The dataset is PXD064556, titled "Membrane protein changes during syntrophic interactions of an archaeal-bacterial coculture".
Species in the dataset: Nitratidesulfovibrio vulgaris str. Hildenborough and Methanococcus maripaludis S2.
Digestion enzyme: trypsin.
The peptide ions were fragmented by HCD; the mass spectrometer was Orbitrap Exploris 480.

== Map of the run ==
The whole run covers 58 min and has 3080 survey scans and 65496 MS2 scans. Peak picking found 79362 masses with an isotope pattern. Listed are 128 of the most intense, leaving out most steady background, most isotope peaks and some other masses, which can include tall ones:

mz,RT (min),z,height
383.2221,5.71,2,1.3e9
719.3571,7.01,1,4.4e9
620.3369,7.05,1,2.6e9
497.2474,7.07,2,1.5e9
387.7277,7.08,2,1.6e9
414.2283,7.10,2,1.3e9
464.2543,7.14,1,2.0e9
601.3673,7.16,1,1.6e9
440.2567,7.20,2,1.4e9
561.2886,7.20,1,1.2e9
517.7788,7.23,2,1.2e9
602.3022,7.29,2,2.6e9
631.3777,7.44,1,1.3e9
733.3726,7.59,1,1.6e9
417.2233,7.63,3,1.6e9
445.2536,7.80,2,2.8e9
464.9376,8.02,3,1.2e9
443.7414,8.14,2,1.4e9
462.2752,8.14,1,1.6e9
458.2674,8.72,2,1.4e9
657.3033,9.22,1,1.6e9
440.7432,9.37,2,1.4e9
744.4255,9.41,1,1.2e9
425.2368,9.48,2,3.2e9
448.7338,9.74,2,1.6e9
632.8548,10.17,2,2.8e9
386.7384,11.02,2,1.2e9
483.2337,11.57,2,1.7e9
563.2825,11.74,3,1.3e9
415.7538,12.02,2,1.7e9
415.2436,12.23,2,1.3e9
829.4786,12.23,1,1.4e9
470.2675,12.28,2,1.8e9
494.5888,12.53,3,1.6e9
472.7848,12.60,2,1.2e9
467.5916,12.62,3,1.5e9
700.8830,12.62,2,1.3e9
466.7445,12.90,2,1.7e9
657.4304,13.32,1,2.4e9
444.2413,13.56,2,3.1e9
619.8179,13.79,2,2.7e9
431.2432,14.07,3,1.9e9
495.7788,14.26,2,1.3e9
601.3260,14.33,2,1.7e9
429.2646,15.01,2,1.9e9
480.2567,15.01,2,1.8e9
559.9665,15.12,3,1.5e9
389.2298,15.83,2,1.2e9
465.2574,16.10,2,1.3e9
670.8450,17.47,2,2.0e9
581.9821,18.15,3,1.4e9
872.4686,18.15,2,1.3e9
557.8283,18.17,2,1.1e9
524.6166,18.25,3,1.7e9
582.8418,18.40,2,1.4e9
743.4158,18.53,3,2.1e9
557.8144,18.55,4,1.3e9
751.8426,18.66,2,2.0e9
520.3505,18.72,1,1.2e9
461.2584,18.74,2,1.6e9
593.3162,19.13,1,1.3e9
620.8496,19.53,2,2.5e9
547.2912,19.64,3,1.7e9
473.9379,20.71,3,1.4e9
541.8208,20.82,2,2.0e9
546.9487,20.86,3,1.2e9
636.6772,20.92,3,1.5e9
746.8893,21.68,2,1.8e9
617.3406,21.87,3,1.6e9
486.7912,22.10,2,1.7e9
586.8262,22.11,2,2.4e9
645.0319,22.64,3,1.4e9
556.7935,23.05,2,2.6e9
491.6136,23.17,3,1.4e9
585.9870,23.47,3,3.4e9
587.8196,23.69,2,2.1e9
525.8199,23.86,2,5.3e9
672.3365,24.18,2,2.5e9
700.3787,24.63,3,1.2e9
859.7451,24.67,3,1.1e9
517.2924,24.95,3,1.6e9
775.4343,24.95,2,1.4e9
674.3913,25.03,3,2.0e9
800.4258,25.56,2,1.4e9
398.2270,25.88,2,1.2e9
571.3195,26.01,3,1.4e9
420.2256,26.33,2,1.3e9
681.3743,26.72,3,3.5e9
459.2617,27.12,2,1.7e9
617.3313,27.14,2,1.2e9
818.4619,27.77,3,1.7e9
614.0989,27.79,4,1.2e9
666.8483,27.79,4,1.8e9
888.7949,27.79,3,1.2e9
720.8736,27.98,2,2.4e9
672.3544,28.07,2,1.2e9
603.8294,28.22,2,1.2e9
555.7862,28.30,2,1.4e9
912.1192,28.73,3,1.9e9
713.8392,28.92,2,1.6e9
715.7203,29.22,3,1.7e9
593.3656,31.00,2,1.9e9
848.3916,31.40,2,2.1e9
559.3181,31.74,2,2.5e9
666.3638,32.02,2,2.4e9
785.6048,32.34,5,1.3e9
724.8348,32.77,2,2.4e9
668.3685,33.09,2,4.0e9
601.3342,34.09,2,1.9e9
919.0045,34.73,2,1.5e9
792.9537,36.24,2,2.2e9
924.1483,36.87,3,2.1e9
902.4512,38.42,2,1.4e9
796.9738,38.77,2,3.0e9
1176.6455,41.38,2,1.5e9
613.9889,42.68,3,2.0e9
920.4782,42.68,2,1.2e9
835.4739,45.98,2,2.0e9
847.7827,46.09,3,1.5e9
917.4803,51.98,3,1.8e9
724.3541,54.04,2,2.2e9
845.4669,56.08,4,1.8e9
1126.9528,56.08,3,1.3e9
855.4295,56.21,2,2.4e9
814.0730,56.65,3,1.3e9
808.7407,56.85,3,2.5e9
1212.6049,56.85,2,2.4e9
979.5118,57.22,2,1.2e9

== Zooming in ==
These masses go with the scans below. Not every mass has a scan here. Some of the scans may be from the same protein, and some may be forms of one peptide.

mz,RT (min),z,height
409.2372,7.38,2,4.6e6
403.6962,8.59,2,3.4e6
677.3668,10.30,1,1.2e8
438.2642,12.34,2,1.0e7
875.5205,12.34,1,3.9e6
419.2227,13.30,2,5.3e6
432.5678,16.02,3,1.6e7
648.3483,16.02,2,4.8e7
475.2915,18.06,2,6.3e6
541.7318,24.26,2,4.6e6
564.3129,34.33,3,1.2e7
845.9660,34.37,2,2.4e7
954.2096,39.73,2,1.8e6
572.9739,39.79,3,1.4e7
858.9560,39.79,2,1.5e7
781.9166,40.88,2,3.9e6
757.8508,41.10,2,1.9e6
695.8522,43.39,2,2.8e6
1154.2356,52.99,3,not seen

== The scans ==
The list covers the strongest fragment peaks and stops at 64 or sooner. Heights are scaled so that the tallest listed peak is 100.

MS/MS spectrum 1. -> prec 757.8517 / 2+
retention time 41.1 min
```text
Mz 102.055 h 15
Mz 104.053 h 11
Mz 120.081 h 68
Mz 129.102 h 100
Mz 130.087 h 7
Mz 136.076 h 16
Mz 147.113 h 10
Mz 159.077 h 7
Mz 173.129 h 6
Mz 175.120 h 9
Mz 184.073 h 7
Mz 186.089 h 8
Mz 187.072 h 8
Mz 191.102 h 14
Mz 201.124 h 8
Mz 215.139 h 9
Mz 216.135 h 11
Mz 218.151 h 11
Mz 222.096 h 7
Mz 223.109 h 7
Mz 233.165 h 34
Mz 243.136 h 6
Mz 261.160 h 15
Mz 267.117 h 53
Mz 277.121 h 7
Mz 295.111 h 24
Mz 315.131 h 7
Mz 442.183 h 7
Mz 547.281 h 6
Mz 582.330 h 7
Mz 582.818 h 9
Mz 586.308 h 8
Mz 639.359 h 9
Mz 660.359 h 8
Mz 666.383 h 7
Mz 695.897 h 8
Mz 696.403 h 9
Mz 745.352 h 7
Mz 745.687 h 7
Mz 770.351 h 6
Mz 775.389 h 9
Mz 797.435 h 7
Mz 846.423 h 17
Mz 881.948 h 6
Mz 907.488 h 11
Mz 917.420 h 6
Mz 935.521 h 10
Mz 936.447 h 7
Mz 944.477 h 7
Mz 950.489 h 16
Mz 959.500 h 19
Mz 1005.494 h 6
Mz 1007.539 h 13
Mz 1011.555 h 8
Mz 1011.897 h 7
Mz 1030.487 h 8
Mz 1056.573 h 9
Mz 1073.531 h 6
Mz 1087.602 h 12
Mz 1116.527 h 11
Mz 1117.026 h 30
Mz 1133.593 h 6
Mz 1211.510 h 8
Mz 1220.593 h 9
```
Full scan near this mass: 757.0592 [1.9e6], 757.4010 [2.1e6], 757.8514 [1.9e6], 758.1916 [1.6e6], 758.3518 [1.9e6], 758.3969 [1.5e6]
Assigned peaks: y2 at 191.102, y6 at 666.383, y8 at 944.477, y9 at 1073.531, y10 at 1220.593, b2 at 295.111, b3 at 442.183, b9 at 1211.510, a2 at 267.117, immonium E at 102.055, immonium M at 104.053, immonium F at 120.081, immonium Y at 136.076
Top candidate: MYFEDYSKFLTA (prob. 0.85)
From: Arginase (MMP1585, Q6LWW9)

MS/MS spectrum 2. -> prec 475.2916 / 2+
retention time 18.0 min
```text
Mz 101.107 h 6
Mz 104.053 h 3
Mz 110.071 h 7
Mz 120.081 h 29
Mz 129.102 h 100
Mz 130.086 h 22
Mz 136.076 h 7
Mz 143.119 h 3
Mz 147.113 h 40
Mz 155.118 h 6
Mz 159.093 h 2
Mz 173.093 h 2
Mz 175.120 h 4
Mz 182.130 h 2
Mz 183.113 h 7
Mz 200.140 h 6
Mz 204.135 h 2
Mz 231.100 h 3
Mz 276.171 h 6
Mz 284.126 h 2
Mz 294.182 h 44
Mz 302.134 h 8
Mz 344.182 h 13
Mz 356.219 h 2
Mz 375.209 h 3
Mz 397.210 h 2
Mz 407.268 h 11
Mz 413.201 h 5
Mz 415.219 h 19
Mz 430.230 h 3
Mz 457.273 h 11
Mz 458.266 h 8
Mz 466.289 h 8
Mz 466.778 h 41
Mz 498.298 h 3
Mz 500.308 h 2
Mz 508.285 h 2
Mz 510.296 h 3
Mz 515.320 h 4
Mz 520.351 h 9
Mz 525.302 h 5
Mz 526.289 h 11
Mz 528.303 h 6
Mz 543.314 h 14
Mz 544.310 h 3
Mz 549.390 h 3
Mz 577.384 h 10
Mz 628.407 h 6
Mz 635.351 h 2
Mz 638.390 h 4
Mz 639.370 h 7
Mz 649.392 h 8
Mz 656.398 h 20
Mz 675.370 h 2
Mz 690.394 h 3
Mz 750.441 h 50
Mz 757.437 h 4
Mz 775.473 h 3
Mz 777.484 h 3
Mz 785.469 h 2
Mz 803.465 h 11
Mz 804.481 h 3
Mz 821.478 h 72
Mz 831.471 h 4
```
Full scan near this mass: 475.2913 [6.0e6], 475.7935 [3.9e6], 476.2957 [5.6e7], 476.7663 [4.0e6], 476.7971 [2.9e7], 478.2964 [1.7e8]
Assigned peaks: y1 at 147.113, y2 at 294.182, y3 at 407.268, y4 at 520.351, y5 at 649.392, y6 at 750.441, y7 at 821.478, b2 at 200.140, b4 at 430.230, b5 at 543.314, b6 at 656.398, b7 at 803.465, y1-H2O at 129.102, y1-NH3 at 130.086, y2-H2O at 276.171, b2-H2O at 182.130, b2-NH3 at 183.113, b4-NH3 at 413.201, b5-H2O at 525.302, b5-NH3 at 526.289, b6-H2O at 638.390, b6-NH3 at 639.370, a1 at 101.107, a5 at 515.320, a6 at 628.407, a7 at 775.473, prec-H2O++ at 466.289, prec-NH3++ at 466.778, int AT at 173.093, int TE at 231.100, int ATE-H2O at 284.126, int ATE at 302.134, int TEL at 344.182, int ELI at 356.219, int ATEL at 415.219, immonium F at 120.081
Top candidate: KATELIFK (prob. 0.99)
From: Radical SAM core domain-containing protein (MMP1350, Q6LXK0)

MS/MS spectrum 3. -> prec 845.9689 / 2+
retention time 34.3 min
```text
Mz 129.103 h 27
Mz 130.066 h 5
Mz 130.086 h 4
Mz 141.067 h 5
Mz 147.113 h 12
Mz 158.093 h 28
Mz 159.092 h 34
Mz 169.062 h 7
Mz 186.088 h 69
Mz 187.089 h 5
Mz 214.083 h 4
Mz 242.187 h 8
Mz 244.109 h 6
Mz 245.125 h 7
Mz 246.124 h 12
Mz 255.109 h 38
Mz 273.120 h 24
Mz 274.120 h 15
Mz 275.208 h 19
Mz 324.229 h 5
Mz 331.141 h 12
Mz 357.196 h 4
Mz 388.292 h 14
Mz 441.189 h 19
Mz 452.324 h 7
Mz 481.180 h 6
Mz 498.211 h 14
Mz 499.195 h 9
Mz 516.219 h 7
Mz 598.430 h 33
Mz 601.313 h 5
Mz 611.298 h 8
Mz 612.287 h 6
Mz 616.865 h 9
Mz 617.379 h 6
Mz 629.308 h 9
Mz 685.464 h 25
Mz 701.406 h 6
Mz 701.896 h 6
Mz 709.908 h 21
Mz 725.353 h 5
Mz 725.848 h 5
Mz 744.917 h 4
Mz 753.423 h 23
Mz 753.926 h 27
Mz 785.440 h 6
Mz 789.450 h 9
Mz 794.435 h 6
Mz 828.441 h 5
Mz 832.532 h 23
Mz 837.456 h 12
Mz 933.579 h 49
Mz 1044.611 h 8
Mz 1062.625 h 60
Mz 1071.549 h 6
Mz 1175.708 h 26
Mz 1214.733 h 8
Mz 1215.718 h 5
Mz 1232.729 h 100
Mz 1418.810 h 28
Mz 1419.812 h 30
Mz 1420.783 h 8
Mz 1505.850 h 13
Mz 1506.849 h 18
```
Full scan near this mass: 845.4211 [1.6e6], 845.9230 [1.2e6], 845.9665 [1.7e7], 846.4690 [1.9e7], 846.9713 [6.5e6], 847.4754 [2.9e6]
Assigned peaks: y1 at 147.113, y2 at 275.208, y3 at 388.292, y5 at 598.430, y6 at 685.464, y7 at 832.532, y8 at 933.579, y9 at 1062.625, y10 at 1175.708, y11 at 1232.729, y11++ at 616.865, y12 at 1418.810, y12++ at 709.908, y13 at 1505.850, y13++ at 753.423, b2 at 186.088, b3 at 273.120, b5 at 516.219, b6 at 629.308, y1-H2O at 129.103, y1-NH3 at 130.086, y9-H2O at 1044.611, y13-NH3++ at 744.917, b2-NH3 at 169.062, b3-H2O at 255.109, b4-H2O at 441.189, b5-H2O at 498.211, b5-NH3 at 499.195, b6-H2O at 611.298, a2 at 158.093, a3 at 245.125, a6 at 601.313, prec-NH3++ at 837.456, int LK at 242.187, int WG at 244.109, int SW-CO at 246.124, int SW at 274.120, int PIL at 324.229, int SWG at 331.141, int WGL at 357.196, int PILK at 452.324, immonium W at 159.092, b2 M+1 at 187.089, y13++ M+1 at 753.926, y12 M+1 at 1419.812, y13 M+1 at 1506.849
Top candidate: NASWGLETFSPILKK (prob. 0.99)
From: Arginase (MMP1585, Q6LWW9)

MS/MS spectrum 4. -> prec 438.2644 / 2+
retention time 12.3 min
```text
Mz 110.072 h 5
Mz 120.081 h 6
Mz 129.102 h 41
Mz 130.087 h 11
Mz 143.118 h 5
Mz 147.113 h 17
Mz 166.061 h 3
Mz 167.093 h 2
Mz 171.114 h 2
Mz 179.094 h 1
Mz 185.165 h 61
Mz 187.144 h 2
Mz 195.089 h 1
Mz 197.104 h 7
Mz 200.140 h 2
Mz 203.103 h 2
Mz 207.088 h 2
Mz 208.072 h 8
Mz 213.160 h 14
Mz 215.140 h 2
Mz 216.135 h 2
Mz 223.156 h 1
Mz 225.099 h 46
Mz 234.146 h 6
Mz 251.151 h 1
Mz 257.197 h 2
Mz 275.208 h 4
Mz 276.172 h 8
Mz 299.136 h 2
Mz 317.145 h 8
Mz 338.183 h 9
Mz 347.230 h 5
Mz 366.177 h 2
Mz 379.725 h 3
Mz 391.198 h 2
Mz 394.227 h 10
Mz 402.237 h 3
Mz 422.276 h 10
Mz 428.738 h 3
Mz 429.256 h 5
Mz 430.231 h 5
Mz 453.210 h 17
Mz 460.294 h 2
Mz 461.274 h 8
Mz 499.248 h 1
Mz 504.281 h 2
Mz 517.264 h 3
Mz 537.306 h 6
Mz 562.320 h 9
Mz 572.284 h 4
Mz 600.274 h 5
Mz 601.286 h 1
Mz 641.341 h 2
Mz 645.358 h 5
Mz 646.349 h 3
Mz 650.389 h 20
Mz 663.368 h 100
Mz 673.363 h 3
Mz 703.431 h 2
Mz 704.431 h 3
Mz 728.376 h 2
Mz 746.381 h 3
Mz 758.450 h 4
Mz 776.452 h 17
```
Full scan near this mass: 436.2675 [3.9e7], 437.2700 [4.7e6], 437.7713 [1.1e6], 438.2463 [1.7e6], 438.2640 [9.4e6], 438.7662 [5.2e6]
Assigned peaks: y1 at 147.113, y2 at 234.146, y3 at 347.230, y4 at 461.274, y5 at 562.320, y6 at 663.368, y7 at 776.452, b2 at 213.160, y1-H2O at 129.102, y1-NH3 at 130.087, y2-H2O at 216.135, y6-H2O at 645.358, y7-H2O++ at 379.725, a2 at 185.165, prec-H2O++ at 429.256, int IT-CO at 187.144, int TT at 203.103, int IT at 215.140, int TTN-H2O at 299.136, int TTN at 317.145, int ITTN at 430.231
Top candidate: VITTNLSK (prob. 0.99)
From: Radical SAM core domain-containing protein (MMP1350, Q6LXK0)

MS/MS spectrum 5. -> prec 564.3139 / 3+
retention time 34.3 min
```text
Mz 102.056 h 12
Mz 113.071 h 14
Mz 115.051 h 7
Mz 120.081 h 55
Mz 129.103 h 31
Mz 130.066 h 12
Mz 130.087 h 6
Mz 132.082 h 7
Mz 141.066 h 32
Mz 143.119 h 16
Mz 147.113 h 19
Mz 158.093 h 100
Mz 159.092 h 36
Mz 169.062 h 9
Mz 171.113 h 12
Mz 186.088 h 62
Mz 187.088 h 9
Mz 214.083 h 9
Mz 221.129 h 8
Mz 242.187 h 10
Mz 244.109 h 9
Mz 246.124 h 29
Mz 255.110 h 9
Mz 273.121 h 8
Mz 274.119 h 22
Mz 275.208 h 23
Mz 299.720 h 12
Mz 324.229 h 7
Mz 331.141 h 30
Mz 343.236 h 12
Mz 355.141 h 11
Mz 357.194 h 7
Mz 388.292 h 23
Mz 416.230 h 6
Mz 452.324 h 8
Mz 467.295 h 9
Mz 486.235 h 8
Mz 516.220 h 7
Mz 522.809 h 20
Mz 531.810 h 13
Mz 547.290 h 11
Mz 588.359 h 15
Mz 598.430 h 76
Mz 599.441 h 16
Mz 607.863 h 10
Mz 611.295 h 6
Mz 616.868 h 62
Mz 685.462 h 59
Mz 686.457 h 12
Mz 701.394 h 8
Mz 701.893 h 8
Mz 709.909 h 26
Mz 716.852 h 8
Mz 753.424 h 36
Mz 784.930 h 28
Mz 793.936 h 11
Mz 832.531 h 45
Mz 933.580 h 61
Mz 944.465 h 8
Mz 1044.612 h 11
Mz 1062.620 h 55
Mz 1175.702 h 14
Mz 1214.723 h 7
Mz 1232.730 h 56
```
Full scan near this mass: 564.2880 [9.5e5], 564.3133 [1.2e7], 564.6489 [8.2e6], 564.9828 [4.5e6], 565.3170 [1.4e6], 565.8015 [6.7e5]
The same neutral mass as scan 3, in a different charge state and at about the same time. Shared peaks include that scan's y7, y8, y9, y10, y11, y11++, y12++ and y13++.
Assigned peaks: y1 at 147.113, y2 at 275.208, y3 at 388.292, y5 at 598.430, y5++ at 299.720, y6 at 685.462, y6++ at 343.236, y7 at 832.531, y8 at 933.580, y8++ at 467.295, y9 at 1062.620, y9++ at 531.810, y10 at 1175.702, y10++ at 588.359, y11 at 1232.730, y11++ at 616.868, y12++ at 709.909, y13++ at 753.424, b2 at 186.088, b3 at 273.121, b5 at 516.220, y1-H2O at 129.103, y1-NH3 at 130.087, y9-H2O at 1044.612, y9-H2O++ at 522.809, y11-H2O at 1214.723, y11-H2O++ at 607.863, y12-NH3++ at 701.394, b2-NH3 at 169.062, b3-H2O at 255.110, b6-H2O at 611.295, a2 at 158.093, int GL-CO at 143.119, int GL at 171.113, int LK at 242.187, int WG at 244.109, int SW-CO at 246.124, int SW at 274.119, int PIL at 324.229, int SWG at 331.141, int WGL at 357.194, int PILK at 452.324, int WGLE at 486.235, immonium E at 102.056, immonium F at 120.081, immonium W at 159.092, y12-NH3++ M+1 at 701.893
Top candidate: NASWGLETFSPILKK (prob. 0.99)
From: Arginase (MMP1585, Q6LWW9)

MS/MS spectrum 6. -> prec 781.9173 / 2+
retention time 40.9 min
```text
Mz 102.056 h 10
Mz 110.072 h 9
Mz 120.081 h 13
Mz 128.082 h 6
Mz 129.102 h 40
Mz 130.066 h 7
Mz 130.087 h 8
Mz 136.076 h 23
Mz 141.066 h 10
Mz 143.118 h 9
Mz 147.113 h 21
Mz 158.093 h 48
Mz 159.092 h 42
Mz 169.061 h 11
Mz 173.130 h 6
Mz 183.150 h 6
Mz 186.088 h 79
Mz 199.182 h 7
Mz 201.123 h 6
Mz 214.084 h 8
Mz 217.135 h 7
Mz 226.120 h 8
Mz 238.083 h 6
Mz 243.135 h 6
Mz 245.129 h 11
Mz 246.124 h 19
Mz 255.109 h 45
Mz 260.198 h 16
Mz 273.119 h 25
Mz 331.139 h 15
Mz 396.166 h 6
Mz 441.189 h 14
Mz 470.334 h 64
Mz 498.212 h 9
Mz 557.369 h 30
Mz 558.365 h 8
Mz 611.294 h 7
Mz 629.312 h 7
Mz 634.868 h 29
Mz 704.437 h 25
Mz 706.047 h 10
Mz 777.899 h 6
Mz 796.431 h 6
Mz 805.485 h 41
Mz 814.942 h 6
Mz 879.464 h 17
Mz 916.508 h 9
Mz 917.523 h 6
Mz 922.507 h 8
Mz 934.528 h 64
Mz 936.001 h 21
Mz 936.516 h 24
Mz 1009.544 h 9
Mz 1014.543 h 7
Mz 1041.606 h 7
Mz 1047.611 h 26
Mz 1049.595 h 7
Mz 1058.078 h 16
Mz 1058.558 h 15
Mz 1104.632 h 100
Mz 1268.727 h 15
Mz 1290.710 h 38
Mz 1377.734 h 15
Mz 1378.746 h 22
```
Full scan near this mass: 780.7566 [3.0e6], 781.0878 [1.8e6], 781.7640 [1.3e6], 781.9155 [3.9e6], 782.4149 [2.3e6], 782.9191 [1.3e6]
Against scan 5, this peptide measures about 128.10 Da lighter. The peaks in common include that scan's b2, b3 and y1. Moved by the same mass: that scan's y3 to 260.198 (y2 here), y5 to 470.334 (y4 here), y6 to 557.369 (y5 here), y7 to 704.437 (y6 here), y8 to 805.485 (y7 here).
Assigned peaks: y1 at 147.113, y2 at 260.198, y4 at 470.334, y5 at 557.369, y6 at 704.437, y7 at 805.485, y8 at 934.528, y9 at 1047.611, y10 at 1104.632, y11 at 1290.710, y12 at 1377.734, b2 at 186.088, b3 at 273.119, b6 at 629.312, y1-H2O at 129.102, y1-NH3 at 130.087, y8-H2O at 916.508, b2-NH3 at 169.061, b3-H2O at 255.109, b4-H2O at 441.189, b5-H2O at 498.212, b6-H2O at 611.294, a2 at 158.093, int LE at 243.135, int SWG at 331.139, immonium E at 102.056, immonium F at 120.081, immonium W at 159.092, y12 M+1 at 1378.746
Top candidate: NASWGLETFSPILK (prob. 0.99)
From: Arginase (MMP1585, Q6LWW9)

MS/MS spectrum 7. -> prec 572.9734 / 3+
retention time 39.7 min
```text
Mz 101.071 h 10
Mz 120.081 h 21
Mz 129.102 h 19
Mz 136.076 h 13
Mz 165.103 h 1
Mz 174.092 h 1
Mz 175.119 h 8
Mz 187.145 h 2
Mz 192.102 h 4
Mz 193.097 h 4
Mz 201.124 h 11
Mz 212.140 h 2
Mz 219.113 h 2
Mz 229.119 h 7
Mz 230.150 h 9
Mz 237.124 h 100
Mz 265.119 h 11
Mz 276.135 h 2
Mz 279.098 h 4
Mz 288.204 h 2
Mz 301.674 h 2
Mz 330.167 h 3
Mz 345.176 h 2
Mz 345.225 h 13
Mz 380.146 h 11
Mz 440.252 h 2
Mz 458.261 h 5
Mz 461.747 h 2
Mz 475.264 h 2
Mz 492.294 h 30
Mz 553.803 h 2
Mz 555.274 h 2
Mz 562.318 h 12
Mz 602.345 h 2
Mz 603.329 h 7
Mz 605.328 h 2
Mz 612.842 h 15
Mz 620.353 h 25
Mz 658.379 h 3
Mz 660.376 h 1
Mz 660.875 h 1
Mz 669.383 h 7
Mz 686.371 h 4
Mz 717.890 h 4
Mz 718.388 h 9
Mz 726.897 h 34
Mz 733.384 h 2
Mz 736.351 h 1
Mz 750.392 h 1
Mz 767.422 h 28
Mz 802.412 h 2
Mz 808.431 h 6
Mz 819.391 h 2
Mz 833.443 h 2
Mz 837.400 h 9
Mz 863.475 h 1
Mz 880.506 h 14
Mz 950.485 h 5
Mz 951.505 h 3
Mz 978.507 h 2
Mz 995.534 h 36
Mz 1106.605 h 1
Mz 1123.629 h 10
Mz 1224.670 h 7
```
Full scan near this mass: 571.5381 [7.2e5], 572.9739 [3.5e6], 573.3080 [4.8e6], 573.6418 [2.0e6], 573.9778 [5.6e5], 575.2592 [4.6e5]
Assigned peaks: y1 at 175.119, y2 at 288.204, y3 at 345.225, y4 at 492.294, y5 at 620.353, y6 at 767.422, y7 at 880.506, y8 at 995.534, y9 at 1123.629, y9++ at 562.318, y10 at 1224.670, y10++ at 612.842, y11++ at 669.383, y12++ at 726.897, y13++ at 808.431, b2 at 265.119, b3 at 380.146, b7 at 837.400, b8 at 950.485, y4-NH3 at 475.264, y5-NH3 at 603.329, y6-NH3 at 750.392, y7-NH3 at 863.475, y8-NH3 at 978.507, y9-NH3 at 1106.605, y9-NH3++ at 553.803, y11-H2O++ at 660.376, y11-NH3++ at 660.875, y12-H2O++ at 717.890, y12-NH3++ at 718.388, b7-H2O at 819.391, a2 at 237.124, int DL-CO at 201.124, int TK-H2O at 212.140, int DL at 229.119, int TK at 230.150, int FQ at 276.135, int YD at 279.098, int DLT at 330.167, int TKD at 345.176, int DLTK at 458.261, immonium Q at 101.071, immonium F at 120.081, immonium Y at 136.076
Top candidate: TYDLTKDIFQFGIR (prob. 0.99)
From: Arginase (MMP1585, Q6LWW9)

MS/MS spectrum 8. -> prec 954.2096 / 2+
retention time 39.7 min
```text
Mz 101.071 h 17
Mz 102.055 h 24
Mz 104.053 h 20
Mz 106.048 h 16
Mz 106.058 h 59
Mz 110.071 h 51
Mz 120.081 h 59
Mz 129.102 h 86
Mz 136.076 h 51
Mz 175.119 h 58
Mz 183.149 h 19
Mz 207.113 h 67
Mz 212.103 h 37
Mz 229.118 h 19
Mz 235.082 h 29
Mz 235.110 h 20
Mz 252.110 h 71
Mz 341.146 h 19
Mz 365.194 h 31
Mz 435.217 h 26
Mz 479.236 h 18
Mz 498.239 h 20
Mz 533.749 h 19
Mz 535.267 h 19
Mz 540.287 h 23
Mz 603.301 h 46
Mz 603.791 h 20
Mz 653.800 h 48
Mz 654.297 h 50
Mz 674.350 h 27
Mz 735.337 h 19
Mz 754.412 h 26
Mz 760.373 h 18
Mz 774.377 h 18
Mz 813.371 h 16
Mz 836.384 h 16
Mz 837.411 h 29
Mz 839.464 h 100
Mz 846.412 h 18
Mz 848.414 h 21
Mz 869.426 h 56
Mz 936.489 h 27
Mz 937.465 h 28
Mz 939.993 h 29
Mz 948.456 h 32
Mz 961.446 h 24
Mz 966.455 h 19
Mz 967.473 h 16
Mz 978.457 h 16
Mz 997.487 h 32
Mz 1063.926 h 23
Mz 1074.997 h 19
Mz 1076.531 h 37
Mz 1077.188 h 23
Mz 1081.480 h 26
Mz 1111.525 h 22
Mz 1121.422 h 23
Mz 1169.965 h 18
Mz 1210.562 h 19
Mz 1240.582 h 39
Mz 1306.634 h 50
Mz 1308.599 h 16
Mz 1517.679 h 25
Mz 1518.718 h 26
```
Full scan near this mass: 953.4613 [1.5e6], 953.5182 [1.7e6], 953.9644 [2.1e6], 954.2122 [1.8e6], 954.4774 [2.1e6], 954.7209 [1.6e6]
Assigned peaks: -
Top candidate: unassigned

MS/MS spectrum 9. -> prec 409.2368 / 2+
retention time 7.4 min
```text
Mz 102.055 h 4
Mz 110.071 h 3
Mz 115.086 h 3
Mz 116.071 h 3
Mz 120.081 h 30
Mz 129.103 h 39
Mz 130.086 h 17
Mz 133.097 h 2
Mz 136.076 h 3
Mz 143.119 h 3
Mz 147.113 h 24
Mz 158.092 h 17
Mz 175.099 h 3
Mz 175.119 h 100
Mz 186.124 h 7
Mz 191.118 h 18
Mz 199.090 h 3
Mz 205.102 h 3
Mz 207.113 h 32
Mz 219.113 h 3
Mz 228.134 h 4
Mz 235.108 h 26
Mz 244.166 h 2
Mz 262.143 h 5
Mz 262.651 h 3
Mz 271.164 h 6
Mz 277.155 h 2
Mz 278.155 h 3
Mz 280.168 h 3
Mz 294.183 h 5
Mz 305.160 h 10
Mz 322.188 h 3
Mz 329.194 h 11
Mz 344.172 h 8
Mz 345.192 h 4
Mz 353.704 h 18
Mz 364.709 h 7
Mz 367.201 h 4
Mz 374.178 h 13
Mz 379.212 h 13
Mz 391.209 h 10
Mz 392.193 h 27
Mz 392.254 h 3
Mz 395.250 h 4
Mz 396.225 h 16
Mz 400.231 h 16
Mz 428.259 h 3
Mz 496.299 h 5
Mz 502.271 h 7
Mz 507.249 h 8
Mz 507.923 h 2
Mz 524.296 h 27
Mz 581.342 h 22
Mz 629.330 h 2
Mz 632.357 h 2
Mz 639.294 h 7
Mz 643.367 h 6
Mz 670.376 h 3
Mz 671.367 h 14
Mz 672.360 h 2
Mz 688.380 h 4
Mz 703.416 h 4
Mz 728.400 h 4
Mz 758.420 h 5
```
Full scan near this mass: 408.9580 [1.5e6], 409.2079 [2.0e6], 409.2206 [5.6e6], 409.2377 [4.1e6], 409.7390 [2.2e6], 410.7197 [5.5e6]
Assigned peaks: -
Top candidate: no peptide assigned

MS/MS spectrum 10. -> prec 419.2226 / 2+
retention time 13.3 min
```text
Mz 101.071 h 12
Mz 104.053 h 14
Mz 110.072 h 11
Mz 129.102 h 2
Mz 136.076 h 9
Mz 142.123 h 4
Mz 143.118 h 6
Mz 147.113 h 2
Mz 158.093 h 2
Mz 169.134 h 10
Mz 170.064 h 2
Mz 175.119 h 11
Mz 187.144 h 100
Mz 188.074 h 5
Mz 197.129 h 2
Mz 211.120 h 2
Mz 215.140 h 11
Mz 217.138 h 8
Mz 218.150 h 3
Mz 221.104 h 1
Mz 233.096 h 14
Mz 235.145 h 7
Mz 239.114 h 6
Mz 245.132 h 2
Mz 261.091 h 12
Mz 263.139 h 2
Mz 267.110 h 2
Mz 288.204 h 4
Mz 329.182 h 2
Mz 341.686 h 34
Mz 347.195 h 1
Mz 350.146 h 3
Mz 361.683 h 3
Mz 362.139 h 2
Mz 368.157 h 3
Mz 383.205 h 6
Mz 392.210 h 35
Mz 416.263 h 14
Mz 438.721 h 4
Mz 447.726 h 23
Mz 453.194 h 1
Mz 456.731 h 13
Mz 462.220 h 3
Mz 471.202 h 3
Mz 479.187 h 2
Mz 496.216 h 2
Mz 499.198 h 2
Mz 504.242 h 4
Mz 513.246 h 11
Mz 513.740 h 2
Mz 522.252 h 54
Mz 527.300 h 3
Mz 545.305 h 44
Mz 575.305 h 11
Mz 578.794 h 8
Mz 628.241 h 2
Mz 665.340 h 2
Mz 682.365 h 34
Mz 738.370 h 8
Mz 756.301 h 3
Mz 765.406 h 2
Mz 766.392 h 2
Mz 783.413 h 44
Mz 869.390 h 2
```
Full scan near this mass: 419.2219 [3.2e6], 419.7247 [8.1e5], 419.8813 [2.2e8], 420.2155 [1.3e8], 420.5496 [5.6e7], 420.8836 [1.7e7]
Assigned peaks: y1 at 147.113, y2 at 218.150, y3 at 347.195, y4 at 462.220, y5 at 575.305, y6 at 738.370, b2 at 263.139, y1-H2O at 129.102, y3-H2O at 329.182, b2-H2O at 245.132, a2 at 235.145, immonium Y at 136.076
Top candidate: VYLDEAK (prob. 0.90)
From: Radical SAM core domain-containing protein (MMP1350, Q6LXK0)
Likely interfering peptide: TLMETHEQIR (3+, m/z 419.88): y1 at 175.119, b2 at 215.140, y2 at 288.204, y3 at 416.263, y4 at 545.305, y5 at 682.365, y6 at 783.413

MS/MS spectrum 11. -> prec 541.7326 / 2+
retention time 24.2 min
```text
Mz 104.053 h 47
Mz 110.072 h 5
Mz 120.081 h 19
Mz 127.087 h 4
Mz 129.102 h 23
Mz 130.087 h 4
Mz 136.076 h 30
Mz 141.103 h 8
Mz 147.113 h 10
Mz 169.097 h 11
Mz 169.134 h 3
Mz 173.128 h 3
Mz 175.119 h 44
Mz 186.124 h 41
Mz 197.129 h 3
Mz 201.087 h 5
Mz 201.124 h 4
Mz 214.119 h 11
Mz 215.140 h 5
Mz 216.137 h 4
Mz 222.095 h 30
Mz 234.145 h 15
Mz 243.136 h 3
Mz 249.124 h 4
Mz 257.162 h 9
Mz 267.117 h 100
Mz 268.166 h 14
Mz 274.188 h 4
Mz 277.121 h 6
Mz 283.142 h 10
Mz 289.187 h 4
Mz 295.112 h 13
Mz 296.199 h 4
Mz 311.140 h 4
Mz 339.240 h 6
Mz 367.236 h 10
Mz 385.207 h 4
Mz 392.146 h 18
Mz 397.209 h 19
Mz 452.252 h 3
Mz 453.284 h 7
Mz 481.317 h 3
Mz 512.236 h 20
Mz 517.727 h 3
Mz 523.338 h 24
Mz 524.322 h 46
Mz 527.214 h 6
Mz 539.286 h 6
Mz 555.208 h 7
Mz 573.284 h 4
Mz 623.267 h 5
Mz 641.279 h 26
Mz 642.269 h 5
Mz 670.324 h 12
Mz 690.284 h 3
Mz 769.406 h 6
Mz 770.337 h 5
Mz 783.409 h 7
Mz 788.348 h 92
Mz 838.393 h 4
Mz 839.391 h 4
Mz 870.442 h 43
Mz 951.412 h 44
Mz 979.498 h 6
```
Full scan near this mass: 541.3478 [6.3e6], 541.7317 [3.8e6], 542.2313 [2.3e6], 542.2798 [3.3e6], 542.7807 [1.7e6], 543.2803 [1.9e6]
Relative to scan 1, this peptide measures about 432.24 Da lighter. Recurring here: scan 1's b2. Moved by the same mass: that scan's y6 to 234.145 (y2 here), y8 to 512.236 (y4 here), y9 to 641.279 (y5 here), y10 to 788.348 (y6 here).
Assigned peaks: y1 at 147.113, y2 at 234.145, y3 at 397.209, y4 at 512.236, y5 at 641.279, y6 at 788.348, y7 at 951.412, b2 at 295.112, y1-H2O at 129.102, y1-NH3 at 130.087, y2-H2O at 216.137, y5-H2O at 623.267, y6-H2O at 770.337, a2 at 267.117, int FE-CO at 249.124, int FE at 277.121, int YF-CO at 283.142, int YF at 311.140, int FED at 392.146, int YFED at 555.208, immonium M at 104.053, immonium F at 120.081, immonium Y at 136.076
Top candidate: MYFEDYSK (prob. 0.99)
From: Arginase (MMP1585, Q6LWW9)
Likely interfering peptide: NVSIMSYAAK (2+, m/z 542.28): b2 at 214.119, y3 at 289.187, y4 at 452.252, y5 at 539.286, y6 at 670.324, y7 at 783.409, y8 at 870.442

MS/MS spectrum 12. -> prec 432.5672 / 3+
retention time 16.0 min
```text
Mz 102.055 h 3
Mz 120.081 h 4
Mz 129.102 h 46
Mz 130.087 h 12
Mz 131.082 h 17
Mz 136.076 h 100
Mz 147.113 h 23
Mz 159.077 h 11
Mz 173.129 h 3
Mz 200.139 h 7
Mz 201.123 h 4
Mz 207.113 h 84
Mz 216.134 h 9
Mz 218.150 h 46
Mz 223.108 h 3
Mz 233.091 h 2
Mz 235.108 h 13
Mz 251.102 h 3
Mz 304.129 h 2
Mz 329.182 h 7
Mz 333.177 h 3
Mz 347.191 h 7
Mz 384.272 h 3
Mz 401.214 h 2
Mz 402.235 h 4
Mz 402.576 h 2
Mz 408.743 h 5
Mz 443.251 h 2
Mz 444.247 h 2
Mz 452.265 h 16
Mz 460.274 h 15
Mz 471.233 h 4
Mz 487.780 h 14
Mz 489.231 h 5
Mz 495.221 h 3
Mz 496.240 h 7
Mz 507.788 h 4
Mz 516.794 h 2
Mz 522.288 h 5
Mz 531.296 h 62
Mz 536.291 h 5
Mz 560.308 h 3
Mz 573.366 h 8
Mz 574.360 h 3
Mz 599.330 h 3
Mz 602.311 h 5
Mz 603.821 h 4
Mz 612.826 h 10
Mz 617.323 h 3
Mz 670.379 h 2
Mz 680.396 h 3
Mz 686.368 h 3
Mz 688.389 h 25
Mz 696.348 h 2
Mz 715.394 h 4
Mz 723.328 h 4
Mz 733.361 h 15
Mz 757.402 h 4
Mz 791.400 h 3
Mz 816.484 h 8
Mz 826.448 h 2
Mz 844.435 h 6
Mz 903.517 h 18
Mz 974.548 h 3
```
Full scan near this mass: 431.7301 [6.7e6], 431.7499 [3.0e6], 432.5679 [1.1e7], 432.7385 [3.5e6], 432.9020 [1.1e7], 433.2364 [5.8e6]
Assigned peaks: y1 at 147.113, y2 at 218.150, y3 at 347.191, y4 at 460.274, y5 at 573.366, y6 at 688.389, y7 at 816.484, y7++ at 408.743, y8 at 903.517, y8++ at 452.265, y9 at 974.548, y9++ at 487.780, y10++ at 531.296, y11++ at 612.826, b2 at 235.108, b7 at 723.328, y1-H2O at 129.102, y1-NH3 at 130.087, y2-H2O at 200.139, y2-NH3 at 201.123, y3-H2O at 329.182, y4-NH3 at 443.251, y6-H2O at 670.379, y10-H2O++ at 522.288, y11-H2O++ at 603.821, b3-H2O at 304.129, a2 at 207.113, int SA-CO at 131.082, int SA at 159.077, int SK at 216.134, int YS-CO at 223.108, int YS-H2O at 233.091, int YS at 251.102, int SKDI at 444.247, immonium E at 102.055, immonium Y at 136.076
Top candidate: AYSASKDILEAK (prob. 0.99)
From: Arginase (MMP1585, Q6LWW9)

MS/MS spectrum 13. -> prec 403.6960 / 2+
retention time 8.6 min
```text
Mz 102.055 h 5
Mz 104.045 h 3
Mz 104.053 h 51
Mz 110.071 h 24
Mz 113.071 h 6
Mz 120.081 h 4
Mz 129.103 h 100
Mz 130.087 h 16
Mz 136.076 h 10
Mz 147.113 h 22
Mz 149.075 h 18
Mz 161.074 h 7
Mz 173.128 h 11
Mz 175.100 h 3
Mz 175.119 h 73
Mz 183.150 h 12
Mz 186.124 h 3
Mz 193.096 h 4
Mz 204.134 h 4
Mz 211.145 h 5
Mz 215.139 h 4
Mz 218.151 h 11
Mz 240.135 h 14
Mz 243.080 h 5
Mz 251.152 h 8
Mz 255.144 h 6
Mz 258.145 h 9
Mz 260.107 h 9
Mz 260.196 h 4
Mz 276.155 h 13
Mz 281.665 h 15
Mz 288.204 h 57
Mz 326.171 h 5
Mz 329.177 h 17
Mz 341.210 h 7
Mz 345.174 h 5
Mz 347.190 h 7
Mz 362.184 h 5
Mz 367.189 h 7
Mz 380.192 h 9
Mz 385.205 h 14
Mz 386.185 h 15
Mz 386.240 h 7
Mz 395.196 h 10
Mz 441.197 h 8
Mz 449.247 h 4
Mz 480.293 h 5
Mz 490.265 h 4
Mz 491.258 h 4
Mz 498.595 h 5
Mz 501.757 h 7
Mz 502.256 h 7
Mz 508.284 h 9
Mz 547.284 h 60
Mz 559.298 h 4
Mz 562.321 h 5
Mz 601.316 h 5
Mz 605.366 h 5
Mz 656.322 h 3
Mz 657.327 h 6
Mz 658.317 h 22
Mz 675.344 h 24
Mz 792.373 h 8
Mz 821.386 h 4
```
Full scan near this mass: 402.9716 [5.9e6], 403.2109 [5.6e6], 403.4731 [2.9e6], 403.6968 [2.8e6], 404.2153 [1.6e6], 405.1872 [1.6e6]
Assigned peaks: y1 at 175.119, y2 at 288.204, y4 at 490.265, y5 at 547.284, y6 at 675.344, b2 at 260.107, y6-H2O at 657.327, y6-NH3 at 658.317, b2-NH3 at 243.080, immonium M at 104.053
Top candidate: MQGSDIR (prob. 0.85)
From: Radical SAM core domain-containing protein (MMP1350, Q6LXK0)

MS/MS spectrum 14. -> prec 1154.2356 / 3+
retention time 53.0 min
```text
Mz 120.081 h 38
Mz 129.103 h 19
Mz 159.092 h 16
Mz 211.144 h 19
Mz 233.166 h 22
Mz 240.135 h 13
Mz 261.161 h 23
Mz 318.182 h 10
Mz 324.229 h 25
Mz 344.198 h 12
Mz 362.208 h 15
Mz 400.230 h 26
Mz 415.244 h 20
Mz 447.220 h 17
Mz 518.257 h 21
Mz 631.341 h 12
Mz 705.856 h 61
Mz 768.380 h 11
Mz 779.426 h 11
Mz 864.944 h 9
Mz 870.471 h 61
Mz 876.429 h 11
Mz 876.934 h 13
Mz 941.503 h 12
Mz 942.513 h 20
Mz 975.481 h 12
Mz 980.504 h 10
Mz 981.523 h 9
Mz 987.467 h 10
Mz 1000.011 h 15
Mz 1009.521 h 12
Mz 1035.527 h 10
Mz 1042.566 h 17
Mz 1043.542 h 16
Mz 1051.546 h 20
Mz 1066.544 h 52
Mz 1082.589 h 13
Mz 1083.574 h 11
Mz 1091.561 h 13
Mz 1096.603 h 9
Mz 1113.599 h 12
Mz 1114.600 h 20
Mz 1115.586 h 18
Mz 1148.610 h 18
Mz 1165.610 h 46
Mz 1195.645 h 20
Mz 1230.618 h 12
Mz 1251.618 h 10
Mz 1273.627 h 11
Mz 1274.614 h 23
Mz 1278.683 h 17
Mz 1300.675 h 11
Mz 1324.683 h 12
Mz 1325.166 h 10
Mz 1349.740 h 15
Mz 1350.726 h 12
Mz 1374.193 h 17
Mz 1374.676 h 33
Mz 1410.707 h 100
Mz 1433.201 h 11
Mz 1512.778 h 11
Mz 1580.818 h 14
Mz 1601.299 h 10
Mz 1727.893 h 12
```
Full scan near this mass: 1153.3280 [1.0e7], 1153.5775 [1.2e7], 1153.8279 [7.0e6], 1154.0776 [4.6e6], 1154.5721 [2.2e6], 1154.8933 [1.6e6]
Assigned peaks: y4 at 400.230, y9 at 980.504, y10 at 1051.546, y13 at 1410.707, y13++ at 705.856, y15 at 1580.818, y16 at 1727.893, y23++ at 1251.618, y24++ at 1325.166, y26++ at 1433.201, b2 at 261.161, b3 at 362.208, y19-NH3++ at 1035.527, b3-H2O at 344.198, a2 at 233.166, int IFG at 318.182, immonium F at 120.081
Top candidate: FLTAYDTFNDADFVIFGIPFDATTSYKPGAR (prob. 0.90)
From: Arginase (MMP1585, Q6LWW9)
Likely interfering peptide: IPLLGQEM[+15.9949]VVVKLDTDDDLAIVGTEAYEGVIK (3+, m/z 1153.94): b2 at 211.144, b3 at 324.229, y9 at 1009.521, y10 at 1066.544, b10 at 1096.603, y11 at 1165.610, y13 at 1349.740

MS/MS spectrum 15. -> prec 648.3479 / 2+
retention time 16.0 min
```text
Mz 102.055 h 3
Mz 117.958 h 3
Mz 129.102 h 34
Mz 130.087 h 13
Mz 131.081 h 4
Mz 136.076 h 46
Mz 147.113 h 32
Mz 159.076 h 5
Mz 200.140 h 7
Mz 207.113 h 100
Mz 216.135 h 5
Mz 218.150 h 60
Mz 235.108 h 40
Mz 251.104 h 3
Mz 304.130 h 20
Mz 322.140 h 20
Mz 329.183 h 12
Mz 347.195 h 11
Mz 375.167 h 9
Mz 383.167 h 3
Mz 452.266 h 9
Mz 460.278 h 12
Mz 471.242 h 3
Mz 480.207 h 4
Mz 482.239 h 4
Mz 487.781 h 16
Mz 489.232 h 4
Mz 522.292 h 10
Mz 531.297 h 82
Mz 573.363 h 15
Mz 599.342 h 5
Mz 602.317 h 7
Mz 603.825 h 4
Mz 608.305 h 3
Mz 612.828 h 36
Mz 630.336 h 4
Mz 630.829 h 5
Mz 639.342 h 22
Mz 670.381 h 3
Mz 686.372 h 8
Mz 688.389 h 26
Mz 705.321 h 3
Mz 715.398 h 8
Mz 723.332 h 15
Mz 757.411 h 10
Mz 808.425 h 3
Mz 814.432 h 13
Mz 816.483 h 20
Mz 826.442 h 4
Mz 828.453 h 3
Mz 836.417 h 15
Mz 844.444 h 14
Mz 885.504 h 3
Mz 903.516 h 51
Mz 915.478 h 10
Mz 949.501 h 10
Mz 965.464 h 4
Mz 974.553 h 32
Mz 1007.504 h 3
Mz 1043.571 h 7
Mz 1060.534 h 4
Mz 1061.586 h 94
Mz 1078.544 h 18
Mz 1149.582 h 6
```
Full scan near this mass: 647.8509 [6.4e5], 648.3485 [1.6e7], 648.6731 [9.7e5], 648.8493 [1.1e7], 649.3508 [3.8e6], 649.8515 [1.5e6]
The same neutral mass as scan 12, in a different charge state and at about the same time. Recurring here: scan 12's y6, y7, y8, y8++, y9, y9++, y10++ and y11++.
Assigned peaks: y1 at 147.113, y2 at 218.150, y3 at 347.195, y4 at 460.278, y5 at 573.363, y6 at 688.389, y7 at 816.483, y8 at 903.516, y8++ at 452.266, y9 at 974.553, y9++ at 487.781, y10 at 1061.586, y10++ at 531.297, y11++ at 612.828, b2 at 235.108, b3 at 322.140, b5 at 480.207, b6 at 608.305, b7 at 723.332, b8 at 836.417, b9 at 949.501, b10 at 1078.544, b11 at 1149.582, y1-H2O at 129.102, y1-NH3 at 130.087, y2-H2O at 200.140, y3-H2O at 329.183, y6-H2O at 670.381, y8-H2O at 885.504, y10-H2O at 1043.571, y10-H2O++ at 522.292, y11-H2O++ at 603.825, b3-H2O at 304.130, b4-H2O at 375.167, b7-H2O at 705.321, b10-H2O at 1060.534, a2 at 207.113, a8 at 808.425, prec-H2O++ at 639.342, int SA-CO at 131.081, int SA at 159.076, int SK at 216.135, int YS at 251.104, immonium E at 102.055, immonium Y at 136.076
Top candidate: AYSASKDILEAK (prob. 0.99)
From: Arginase (MMP1585, Q6LWW9)

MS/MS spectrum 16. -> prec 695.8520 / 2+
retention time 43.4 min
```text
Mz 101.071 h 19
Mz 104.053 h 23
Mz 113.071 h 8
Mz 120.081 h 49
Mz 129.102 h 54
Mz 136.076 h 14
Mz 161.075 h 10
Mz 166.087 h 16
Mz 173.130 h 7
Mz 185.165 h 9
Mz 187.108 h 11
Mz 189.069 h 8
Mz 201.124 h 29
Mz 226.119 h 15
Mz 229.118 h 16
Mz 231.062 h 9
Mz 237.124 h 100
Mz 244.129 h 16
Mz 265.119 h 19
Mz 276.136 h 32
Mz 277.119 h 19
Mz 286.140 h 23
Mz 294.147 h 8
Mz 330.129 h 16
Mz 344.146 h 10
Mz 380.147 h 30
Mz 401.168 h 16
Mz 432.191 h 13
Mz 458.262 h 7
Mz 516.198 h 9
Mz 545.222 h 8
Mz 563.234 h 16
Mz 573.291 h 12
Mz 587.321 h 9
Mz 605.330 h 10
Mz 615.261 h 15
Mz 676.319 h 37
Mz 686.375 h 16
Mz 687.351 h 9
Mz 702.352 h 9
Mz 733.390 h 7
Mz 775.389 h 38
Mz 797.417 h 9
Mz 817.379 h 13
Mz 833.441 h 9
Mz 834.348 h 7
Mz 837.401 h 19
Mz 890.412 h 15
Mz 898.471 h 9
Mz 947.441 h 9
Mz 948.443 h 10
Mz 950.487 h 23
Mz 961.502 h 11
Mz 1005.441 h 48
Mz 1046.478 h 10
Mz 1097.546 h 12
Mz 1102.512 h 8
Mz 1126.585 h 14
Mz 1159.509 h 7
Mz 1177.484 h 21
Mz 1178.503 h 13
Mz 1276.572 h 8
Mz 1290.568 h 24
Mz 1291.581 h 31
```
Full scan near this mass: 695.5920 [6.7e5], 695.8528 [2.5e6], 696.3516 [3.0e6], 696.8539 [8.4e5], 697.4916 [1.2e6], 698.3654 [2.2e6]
Compared with scan 7, this peptide measures about 326.21 Da lighter. Recurring here: that scan's b2, b3, b7 and b8. Shifted by that mass: scan 7's y4 to 166.087 (y1 here), y5 to 294.147 (y2 here), y9 to 797.417 (y6 here), y10 to 898.471 (y7 here).
Assigned peaks: y1 at 166.087, y2 at 294.147, y6 at 797.417, y7 at 898.471, y9 at 1126.585, b2 at 265.119, b3 at 380.147, b7 at 837.401, b8 at 950.487, b9 at 1097.546, y2-H2O at 276.136, y2-NH3 at 277.119, a2 at 237.124, int DLTK at 458.262, immonium Q at 101.071, immonium F at 120.081, immonium Y at 136.076
Top candidate: TYDLTKDIFQF (prob. 0.99)
From: Arginase (MMP1585, Q6LWW9)

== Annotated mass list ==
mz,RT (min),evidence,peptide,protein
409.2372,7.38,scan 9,unknown,-
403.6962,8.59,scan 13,MQGSDIR,Radical SAM core domain-containing protein (Q6LXK0)
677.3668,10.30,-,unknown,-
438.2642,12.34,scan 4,VITTNLSK,Radical SAM core domain-containing protein (Q6LXK0)
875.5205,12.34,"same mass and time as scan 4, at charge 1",VITTNLSK,Radical SAM core domain-containing protein (Q6LXK0)
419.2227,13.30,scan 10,VYLDEAK,Radical SAM core domain-containing protein (Q6LXK0)
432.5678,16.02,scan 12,AYSASKDILEAK,Arginase (Q6LWW9)
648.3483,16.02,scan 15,AYSASKDILEAK,Arginase (Q6LWW9)
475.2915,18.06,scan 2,KATELIFK,Radical SAM core domain-containing protein (Q6LXK0)
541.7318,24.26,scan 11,MYFEDYSK,Arginase (Q6LWW9)
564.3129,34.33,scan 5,NASWGLETFSPILKK,Arginase (Q6LWW9)
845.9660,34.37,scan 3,NASWGLETFSPILKK,Arginase (Q6LWW9)
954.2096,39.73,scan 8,unknown,-
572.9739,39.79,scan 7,TYDLTKDIFQFGIR,Arginase (Q6LWW9)
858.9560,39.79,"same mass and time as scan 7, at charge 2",TYDLTKDIFQFGIR,Arginase (Q6LWW9)
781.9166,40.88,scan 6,NASWGLETFSPILK,Arginase (Q6LWW9)
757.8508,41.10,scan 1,MYFEDYSKFLTA,Arginase (Q6LWW9)
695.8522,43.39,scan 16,TYDLTKDIFQF,Arginase (Q6LWW9)
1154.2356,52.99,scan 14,FLTAYDTFNDADFVIFGIPFDATTSYKPGAR,Arginase (Q6LWW9)

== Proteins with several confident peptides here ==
- Scans 1, 3, 5, 6, 7, 11, 12, 14, 15 and 16: 8 peptides of Arginase (MMP1585, Q6LWW9). These scans cover residues 1-39, 47-61, 87-98 and 154-167 of its 282 residues.
- Scans 2, 4, 10 and 13: 4 peptides of Radical SAM core domain-containing protein (MMP1350, Q6LXK0). These scans cover residues 402-431 of its 437 residues.